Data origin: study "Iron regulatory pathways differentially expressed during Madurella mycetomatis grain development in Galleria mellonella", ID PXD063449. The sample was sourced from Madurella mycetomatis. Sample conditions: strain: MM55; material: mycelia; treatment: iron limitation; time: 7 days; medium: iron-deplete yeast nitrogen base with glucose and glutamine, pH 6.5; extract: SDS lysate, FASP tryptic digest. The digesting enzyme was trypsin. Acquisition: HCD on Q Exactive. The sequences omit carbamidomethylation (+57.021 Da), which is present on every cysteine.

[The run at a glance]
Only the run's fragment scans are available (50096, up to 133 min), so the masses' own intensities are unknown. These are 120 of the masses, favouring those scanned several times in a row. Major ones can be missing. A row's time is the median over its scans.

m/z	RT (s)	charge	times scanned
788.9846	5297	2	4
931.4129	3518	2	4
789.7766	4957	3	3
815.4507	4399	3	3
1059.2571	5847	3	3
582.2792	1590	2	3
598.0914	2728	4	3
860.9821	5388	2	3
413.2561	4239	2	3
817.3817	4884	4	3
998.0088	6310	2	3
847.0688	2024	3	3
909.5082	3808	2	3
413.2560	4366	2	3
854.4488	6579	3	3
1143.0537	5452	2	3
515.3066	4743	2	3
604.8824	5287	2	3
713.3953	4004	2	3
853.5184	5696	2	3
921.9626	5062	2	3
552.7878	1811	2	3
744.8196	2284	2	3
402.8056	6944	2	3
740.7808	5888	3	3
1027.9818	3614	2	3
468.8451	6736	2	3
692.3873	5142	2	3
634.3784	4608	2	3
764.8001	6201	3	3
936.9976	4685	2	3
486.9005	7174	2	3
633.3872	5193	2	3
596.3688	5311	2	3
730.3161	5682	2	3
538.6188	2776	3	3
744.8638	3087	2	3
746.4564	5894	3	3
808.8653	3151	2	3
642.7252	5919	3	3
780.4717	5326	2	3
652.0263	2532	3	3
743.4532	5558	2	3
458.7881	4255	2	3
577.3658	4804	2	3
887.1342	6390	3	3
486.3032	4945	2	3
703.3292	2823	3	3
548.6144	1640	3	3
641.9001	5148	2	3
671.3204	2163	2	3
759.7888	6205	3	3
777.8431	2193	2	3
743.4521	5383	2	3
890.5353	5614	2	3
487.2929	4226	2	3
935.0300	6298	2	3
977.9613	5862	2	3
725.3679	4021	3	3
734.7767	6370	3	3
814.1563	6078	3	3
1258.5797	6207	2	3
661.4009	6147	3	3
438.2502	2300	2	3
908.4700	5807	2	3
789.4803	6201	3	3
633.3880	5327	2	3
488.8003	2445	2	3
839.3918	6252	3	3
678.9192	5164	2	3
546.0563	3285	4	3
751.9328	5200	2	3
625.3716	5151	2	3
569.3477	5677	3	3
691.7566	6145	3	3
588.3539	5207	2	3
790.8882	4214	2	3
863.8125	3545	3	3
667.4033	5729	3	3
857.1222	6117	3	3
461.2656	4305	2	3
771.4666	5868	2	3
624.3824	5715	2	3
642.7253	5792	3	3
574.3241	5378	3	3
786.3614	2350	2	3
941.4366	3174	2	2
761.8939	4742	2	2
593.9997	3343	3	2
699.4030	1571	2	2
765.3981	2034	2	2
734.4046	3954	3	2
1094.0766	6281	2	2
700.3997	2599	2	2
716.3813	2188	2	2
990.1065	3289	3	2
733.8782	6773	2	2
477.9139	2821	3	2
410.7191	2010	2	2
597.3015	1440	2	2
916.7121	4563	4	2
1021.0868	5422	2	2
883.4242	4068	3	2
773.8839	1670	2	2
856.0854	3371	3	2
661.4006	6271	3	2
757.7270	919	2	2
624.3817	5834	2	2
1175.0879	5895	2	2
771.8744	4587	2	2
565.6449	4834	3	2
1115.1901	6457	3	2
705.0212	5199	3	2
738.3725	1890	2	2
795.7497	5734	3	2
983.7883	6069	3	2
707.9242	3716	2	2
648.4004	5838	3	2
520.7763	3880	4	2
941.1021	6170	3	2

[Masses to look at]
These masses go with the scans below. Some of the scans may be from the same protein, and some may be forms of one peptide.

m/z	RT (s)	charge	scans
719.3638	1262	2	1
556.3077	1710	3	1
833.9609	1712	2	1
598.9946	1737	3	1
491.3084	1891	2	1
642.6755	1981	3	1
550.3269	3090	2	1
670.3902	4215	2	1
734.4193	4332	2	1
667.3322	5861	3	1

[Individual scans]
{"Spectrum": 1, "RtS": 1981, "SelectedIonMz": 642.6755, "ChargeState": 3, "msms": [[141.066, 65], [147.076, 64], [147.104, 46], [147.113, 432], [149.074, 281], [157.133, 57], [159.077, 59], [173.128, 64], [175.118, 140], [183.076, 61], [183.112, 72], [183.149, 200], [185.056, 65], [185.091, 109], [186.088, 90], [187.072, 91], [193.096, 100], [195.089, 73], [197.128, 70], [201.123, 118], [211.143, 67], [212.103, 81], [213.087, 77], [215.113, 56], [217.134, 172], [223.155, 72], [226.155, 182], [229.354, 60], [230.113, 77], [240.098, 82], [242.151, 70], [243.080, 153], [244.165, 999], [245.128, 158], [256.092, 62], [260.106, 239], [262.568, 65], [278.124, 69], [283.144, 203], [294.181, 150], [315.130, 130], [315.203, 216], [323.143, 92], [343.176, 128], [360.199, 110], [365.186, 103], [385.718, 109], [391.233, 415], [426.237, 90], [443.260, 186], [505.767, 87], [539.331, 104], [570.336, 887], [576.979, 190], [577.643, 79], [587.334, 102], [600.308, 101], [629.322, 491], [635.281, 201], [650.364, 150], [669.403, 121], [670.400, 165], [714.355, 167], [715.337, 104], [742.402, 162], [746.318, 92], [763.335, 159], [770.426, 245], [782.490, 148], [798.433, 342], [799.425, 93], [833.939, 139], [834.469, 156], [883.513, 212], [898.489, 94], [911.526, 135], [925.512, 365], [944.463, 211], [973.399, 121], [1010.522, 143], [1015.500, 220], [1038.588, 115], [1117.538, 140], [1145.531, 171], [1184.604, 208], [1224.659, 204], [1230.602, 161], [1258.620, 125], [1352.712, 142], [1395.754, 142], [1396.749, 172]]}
Peptide call: MQTARPIIASDLGEQAPK (prob. 0.99)
Protein: High mobility group protein 1 (MMYC01_200647, A0A175WHA6)
Explained peaks:
y1	147.113
y2-H2O	226.155
b2-NH3	243.080
y2	244.165
b2	260.106
int. GEQ	315.130
y3	315.203
b6^2	343.176
y4-NH3	426.237
y4	443.260
y6	629.322
y7	742.402
b7	798.433
a8	883.513
b8	911.526
y9	944.463
y10	1015.500
b11	1184.604
y12-NH3	1224.659

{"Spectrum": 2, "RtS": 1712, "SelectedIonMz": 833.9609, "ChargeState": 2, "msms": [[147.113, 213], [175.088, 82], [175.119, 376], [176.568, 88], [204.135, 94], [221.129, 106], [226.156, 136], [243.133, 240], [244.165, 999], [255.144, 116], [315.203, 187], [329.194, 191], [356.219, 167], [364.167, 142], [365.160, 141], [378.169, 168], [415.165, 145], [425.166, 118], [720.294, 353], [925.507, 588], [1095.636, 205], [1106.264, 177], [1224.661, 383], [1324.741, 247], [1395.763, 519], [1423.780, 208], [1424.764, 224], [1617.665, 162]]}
Against scan 1, the neutral mass is about 259.10 Da lighter. Shared peaks include scan 1's y1, y2 and y3. Moved by the same mass: that scan's b11 to 925.507 (b9 here).
Peptide call: TARPIIASDLGEQAPK (prob. 0.90)
Protein: High mobility group protein 1 (MMYC01_200647, A0A175WHA6)
Explained peaks:
y1	147.113
y2-H2O	226.156
y2	244.165
y3	315.203
b3	329.194
b9	925.507
b12	1224.661

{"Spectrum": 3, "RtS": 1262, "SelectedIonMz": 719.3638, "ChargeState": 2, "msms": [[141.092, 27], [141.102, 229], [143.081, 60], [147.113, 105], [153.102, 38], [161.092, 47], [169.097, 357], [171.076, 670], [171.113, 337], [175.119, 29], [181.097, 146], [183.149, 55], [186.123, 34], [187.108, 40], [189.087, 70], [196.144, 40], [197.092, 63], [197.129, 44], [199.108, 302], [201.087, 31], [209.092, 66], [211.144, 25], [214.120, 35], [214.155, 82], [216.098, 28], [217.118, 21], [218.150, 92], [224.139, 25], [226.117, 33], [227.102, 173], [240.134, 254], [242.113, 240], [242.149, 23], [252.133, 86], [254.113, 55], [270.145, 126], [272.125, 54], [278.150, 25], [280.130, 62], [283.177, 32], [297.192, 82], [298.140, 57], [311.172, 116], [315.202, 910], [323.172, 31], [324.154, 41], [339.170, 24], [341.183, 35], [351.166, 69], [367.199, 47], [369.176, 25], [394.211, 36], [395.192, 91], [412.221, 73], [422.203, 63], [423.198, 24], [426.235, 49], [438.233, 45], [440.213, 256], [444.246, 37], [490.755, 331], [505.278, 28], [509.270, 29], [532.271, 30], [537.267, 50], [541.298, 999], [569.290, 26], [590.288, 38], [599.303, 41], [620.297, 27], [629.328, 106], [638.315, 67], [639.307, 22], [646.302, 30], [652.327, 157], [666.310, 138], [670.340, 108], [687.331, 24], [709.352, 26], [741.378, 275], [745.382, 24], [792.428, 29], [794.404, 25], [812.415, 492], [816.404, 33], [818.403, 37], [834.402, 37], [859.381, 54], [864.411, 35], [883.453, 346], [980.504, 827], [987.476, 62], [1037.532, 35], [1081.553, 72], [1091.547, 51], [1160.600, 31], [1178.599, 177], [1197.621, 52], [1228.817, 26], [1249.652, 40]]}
Peptide call: STAPTPAAAEPEPAK (prob. 0.99)
Protein: High mobility group protein 1 (MMYC01_200647, A0A175WHA6)
Explained peaks:
int. AP-CO	141.102
int. AA	143.081
y1	147.113
a2	161.092
int. AP	169.097
b2-H2O	171.076
int. PT-CO	171.113
int. PT-H2O	181.097
b2	189.087
int. PT	199.108
int. AE	201.087
int. EP-H2O	209.092
int. AAA	214.120
y2	218.150
int. EP	227.102
int. PAA	240.134
b3-H2O	242.113
int. TAP-H2O	252.133
int. AAE-H2O	254.113
int. TAP	270.145
int. AAE	272.125
int. AEP-H2O	280.130
y3-H2O	297.192
int. AEP	298.140
int. PAAA	311.172
y3	315.202
int. PEP	324.154
b4-H2O	339.170
int. TPAA	341.183
int. APTP	367.199
int. AAEP	369.176
int. PEPA	395.192
y4-H2O	426.235
int. PTPAA	438.233
b5-H2O	440.213
y4	444.246
y10^2	490.755
int. PTPAAA	509.270
y11-H2O^2	532.271
b6-H2O	537.267
y5	541.298
y6-H2O	652.327
y6	670.340
y7	741.378
y8-H2O	794.404
y8	812.415
y9	883.453
y10	980.504
y11	1081.553
y12-H2O	1160.600
y12	1178.599
y13	1249.652

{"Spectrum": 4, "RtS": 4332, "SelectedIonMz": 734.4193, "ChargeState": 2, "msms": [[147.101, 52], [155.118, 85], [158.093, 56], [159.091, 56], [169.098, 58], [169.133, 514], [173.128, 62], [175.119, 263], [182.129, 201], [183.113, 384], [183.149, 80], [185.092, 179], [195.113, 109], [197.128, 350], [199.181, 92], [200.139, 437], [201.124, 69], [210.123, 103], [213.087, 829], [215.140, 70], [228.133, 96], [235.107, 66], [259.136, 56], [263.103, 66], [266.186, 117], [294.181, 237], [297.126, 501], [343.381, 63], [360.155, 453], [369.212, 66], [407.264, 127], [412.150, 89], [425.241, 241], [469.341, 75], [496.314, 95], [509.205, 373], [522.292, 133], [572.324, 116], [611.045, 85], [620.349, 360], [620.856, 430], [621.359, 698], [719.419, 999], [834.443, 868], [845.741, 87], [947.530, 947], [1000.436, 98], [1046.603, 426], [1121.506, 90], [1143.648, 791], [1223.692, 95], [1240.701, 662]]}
Peptide call: QVPPVIDVGQFIR (prob. 0.99)
Protein: High mobility group protein 1 (MMYC01_200647, A0A175WHA6)
Explained peaks:
y1-NH3	158.093
int. VP-CO	169.133
y1	175.119
int. PP	195.113
int. VP	197.128
a2	200.139
b2-H2O	210.123
b2	228.133
int. VPP	294.181
int. PPVI	407.264
int. PVID	425.241
int. PPVID	522.292
y10^2	572.324
y5	620.349
y11^2	620.856
int. PPVIDV	621.359
y6	719.419
y7	834.443
y8	947.530
y9	1046.603
y10	1143.648
y11	1240.701

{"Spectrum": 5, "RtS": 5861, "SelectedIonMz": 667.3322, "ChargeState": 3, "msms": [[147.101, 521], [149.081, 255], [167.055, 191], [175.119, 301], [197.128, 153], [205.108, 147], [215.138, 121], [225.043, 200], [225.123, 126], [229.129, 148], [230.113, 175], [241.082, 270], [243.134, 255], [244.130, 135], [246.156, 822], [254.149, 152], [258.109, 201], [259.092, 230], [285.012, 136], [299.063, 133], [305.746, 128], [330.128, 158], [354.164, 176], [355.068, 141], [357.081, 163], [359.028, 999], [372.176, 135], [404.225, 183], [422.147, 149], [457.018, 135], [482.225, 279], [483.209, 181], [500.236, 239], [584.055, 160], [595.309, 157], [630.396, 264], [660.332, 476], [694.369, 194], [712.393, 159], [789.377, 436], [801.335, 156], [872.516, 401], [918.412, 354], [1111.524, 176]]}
Peptide call: QLEELVQELEEGLEDAR (prob. 0.90)
Protein: Tip elongation protein 1 (MMYC01_206421, A0A175VWI8)
Explained peaks:
y1	175.119
b2-NH3	225.123
y2-NH3	229.129
y2	246.156
b3-NH3	354.164
int. LEE	372.176
b4-H2O	482.225
b4-NH3	483.209
b4	500.236
b5-H2O	595.309
y6	660.332
b6-H2O	694.369
b6	712.393
y7	789.377
y8	918.412

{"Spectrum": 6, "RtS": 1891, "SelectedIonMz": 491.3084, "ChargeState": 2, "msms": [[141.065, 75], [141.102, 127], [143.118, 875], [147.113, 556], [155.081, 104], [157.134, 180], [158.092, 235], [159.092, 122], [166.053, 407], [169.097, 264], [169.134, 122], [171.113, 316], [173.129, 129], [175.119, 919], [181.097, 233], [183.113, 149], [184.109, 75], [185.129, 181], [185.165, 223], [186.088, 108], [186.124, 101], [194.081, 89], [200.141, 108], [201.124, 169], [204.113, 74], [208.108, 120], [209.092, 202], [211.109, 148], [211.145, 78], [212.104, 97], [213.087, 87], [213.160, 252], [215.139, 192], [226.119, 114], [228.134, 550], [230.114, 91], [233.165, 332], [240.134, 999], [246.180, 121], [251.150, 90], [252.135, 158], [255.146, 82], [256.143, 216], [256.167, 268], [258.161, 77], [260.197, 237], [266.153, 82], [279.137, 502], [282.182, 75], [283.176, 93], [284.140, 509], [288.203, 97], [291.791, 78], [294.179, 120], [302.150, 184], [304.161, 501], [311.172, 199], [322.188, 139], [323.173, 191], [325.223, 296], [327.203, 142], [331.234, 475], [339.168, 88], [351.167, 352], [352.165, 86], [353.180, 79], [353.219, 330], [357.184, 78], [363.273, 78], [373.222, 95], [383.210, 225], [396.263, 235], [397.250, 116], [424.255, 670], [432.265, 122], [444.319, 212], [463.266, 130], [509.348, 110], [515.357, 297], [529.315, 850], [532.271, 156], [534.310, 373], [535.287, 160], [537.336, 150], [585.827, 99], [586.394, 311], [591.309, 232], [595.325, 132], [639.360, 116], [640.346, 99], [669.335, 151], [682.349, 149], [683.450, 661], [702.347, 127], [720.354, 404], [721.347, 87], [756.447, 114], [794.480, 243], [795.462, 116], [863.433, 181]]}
Peptide call: AVQPAALALK (prob. 0.99)
Protein: High mobility group protein 1 (MMYC01_200647, A0A175WHA6)
Explained peaks:
a2	143.118
y1	147.113
b2	171.113
y2	260.197
y3	331.234
y4	444.319
y5	515.357
y6	586.394
y7	683.450
y8-NH3	794.480

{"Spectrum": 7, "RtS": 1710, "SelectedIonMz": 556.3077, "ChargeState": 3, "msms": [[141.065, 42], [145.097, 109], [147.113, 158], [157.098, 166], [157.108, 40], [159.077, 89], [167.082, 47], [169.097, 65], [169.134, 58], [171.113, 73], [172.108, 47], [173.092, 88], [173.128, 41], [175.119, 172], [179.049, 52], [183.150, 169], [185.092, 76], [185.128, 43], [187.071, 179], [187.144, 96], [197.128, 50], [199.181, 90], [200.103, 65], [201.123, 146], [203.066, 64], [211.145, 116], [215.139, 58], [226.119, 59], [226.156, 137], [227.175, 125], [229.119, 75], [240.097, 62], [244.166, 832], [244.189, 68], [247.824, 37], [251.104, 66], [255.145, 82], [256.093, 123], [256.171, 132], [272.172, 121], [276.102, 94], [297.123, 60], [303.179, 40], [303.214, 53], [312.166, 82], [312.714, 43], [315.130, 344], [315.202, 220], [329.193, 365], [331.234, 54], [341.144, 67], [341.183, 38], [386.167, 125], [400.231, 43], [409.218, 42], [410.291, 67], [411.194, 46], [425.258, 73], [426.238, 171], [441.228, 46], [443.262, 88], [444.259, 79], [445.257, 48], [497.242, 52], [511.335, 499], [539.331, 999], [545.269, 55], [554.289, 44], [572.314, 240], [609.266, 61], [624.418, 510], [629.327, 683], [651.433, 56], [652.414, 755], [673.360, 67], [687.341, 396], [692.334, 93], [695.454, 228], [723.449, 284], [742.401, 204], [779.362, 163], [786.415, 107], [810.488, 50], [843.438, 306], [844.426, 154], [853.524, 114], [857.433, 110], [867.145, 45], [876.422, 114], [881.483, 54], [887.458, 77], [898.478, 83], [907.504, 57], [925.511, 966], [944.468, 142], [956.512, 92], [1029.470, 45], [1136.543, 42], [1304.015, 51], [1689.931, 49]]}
The same neutral mass as scan 2, at another charge and at about the same time. The peaks in common include scan 2's b3, b9, y1, y2 and y3.
Peptide call: TARPIIASDLGEQAPK (prob. 0.99)
Protein: High mobility group protein 1 (MMYC01_200647, A0A175WHA6)
Explained peaks:
int. AS-H2O	141.065
a2	145.097
y1	147.113
int. AS	159.077
int. AP	169.097
int. LG	171.113
int. QA-CO	172.108
b2	173.092
int. PI-CO	183.150
int. IA	185.128
int. GE	187.071
int. II-CO	199.181
int. QA	200.103
int. DL-CO	201.123
int. SD	203.066
int. PI	211.145
y2-H2O	226.156
int. II	227.175
int. DL	229.119
y2	244.166
b3-NH3	312.166
int. GEQ	315.130
y3	315.202
b3	329.193
int. GEQA	386.167
b4-NH3	409.218
y4	443.262
a5	511.335
b5	539.331
y5-H2O	554.289
a6	624.418
y6	629.327
b6	652.414
a7	695.454
b7	723.449
y7	742.401
b8	810.488
y8	857.433
b9-H2O	907.504
b9	925.511
y9	944.468

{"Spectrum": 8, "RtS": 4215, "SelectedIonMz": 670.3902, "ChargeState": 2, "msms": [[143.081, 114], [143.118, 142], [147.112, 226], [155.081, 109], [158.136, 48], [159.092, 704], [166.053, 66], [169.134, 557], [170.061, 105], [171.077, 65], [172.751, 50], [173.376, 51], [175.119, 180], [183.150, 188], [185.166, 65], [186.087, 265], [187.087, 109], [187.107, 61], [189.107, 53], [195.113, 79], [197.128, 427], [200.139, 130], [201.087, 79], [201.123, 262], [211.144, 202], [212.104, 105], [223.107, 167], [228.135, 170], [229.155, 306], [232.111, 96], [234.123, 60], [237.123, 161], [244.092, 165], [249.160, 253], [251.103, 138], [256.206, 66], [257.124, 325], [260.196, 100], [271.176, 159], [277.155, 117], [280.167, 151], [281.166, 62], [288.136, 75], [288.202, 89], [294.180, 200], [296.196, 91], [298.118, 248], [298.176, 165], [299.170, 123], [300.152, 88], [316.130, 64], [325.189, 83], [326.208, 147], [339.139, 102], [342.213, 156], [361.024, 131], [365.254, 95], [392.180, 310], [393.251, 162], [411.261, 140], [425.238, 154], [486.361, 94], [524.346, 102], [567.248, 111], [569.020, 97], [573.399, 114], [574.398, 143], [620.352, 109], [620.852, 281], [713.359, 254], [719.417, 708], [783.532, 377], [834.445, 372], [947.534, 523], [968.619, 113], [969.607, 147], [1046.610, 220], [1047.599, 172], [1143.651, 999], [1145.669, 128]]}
Relative to scan 4, this peptide measures about 128.06 Da lighter. Shared peaks include that scan's y1, y5, y6, y7, y8, y9, y10 and y11^2.
Peptide call: VPPVIDVGQFIR (prob. 0.99)
Protein: High mobility group protein 1 (MMYC01_200647, A0A175WHA6)
Explained peaks:
a2	169.134
y1	175.119
b2	197.128
y2-NH3	271.176
y2	288.202
b3	294.180
a4	365.254
b4	393.251
int. PVID	425.238
y5	620.352
y11^2	620.852
y6	719.417
y7	834.445
y8	947.534
y9	1046.610
y10	1143.651

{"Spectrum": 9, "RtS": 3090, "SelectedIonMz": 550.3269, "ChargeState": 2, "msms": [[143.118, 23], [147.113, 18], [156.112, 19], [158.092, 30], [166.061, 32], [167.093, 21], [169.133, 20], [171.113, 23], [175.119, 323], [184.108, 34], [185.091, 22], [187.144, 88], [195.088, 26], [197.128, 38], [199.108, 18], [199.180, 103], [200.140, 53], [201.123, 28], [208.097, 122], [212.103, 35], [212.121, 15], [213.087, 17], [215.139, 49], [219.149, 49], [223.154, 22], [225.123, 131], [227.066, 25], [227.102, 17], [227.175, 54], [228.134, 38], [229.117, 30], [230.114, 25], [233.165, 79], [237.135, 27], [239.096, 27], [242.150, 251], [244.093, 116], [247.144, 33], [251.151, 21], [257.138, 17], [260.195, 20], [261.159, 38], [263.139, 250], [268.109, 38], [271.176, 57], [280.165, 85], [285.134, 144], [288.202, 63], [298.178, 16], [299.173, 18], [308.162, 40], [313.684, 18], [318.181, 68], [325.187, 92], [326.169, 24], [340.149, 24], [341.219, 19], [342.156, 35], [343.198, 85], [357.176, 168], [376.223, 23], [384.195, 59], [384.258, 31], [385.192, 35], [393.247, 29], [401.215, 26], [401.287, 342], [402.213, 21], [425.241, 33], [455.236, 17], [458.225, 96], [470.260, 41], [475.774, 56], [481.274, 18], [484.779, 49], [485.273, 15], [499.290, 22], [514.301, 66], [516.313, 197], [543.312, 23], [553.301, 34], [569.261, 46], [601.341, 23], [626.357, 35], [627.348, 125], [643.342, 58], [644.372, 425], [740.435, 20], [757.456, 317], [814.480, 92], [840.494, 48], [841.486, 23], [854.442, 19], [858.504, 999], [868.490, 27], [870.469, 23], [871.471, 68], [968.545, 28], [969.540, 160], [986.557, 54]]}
Peptide call: LQTIQDLIR (prob. 0.99)
Protein: High mobility group protein 1 (MMYC01_200647, A0A175WHA6)
Explained peaks:
y1-NH3	158.092
y1	175.119
int. TI-CO	187.144
int. TI-H2O	197.128
int. LI-CO	199.180
int. DL-CO	201.123
int. QT-H2O	212.103
int. TI	215.139
b2-NH3	225.123
int. LI	227.175
int. DL	229.117
int. QT	230.114
b2	242.150
int. QD	244.093
y2-NH3	271.176
y2	288.202
y5-H2O^2	313.684
b3-H2O	325.187
b3-NH3	326.169
b3	343.198
int. IQD	357.176
y3-NH3	384.258
y3	401.287
int. TIQD	458.225
int. IQDL	470.260
y8-H2O^2	484.779
y8-NH3^2	485.273
y4-NH3	499.290
y4	516.313
y5-H2O	626.357
y5-NH3	627.348
y5	644.372
y6-NH3	740.435
y6	757.456
y7-H2O	840.494
y7	858.504
y8-H2O	968.545
y8-NH3	969.540
y8	986.557

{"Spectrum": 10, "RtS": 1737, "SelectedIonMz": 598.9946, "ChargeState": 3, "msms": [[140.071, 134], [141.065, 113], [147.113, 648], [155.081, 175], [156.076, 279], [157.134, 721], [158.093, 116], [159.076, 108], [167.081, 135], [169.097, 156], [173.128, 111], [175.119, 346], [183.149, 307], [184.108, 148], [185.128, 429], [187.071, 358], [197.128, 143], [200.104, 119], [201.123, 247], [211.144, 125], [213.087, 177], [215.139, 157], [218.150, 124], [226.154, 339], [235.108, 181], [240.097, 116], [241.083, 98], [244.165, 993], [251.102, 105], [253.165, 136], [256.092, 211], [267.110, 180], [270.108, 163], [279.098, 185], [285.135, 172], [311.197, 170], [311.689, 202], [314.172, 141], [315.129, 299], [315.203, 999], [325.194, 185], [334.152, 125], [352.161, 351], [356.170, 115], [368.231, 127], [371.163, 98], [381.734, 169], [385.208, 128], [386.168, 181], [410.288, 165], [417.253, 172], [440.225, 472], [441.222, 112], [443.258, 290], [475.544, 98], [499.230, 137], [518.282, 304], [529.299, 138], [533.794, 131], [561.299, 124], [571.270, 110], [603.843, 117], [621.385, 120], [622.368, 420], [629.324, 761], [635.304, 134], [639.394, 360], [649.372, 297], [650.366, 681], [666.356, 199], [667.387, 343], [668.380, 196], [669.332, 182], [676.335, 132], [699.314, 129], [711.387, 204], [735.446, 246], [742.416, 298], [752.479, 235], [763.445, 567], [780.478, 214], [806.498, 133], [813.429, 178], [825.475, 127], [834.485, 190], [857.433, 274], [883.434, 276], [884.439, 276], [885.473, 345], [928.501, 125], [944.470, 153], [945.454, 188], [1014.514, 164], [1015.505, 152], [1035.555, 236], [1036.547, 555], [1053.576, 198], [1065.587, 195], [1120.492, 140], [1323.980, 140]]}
Relative to scan 2, this peptide measures about 128.05 Da heavier. Recurring here: that scan's y1, y2 and y3. Shifted by that mass: scan 2's b9 to 1053.576 (b10 here).
Peptide call: QTARPIIASDLGEQAPK (prob. 0.99)
Protein: High mobility group protein 1 (MMYC01_200647, A0A175WHA6)
Explained peaks:
y1	147.113
b2-NH3	213.087
y2-H2O	226.154
y2	244.165
int. GEQ	315.129
y3	315.203
b6-H2O^2	325.194
b7-H2O^2	381.734
int. GEQA	386.168
b8-H2O^2	417.253
b4-NH3	440.225
y4	443.258
b10-H2O^2	518.282
y6	629.324
a6	639.394
b6-H2O	649.372
b6-NH3	650.366
b6	667.387
y7	742.416
a7	752.479
b7-NH3	763.445
b7	780.478
b8-NH3	834.485
y8	857.433
y9	944.470
y10	1015.505
b10-H2O	1035.555
b10-NH3	1036.547
b10	1053.576

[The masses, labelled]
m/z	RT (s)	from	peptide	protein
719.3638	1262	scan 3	STAPTPAAAEPEPAK	High mobility group protein 1 (A0A175WHA6)
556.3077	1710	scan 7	TARPIIASDLGEQAPK	High mobility group protein 1 (A0A175WHA6)
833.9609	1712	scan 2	TARPIIASDLGEQAPK	High mobility group protein 1 (A0A175WHA6)
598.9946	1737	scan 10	QTARPIIASDLGEQAPK	High mobility group protein 1 (A0A175WHA6)
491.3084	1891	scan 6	AVQPAALALK	High mobility group protein 1 (A0A175WHA6)
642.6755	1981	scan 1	MQTARPIIASDLGEQAPK	High mobility group protein 1 (A0A175WHA6)
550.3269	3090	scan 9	LQTIQDLIR	High mobility group protein 1 (A0A175WHA6)
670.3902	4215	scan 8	VPPVIDVGQFIR	High mobility group protein 1 (A0A175WHA6)
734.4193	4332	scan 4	QVPPVIDVGQFIR	High mobility group protein 1 (A0A175WHA6)
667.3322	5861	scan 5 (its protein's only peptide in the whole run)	QLEELVQELEEGLEDAR	Tip elongation protein 1 (A0A175VWI8) (rests on one peptide)

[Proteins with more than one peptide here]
- Scans 1, 2, 3, 4, 6, 7, 8, 9 and 10: 8 peptides of High mobility group protein 1 (MMYC01_200647, A0A175WHA6). These scans cover residues 28-50, 114-122, 197-214 and 337-351 of its 389 residues.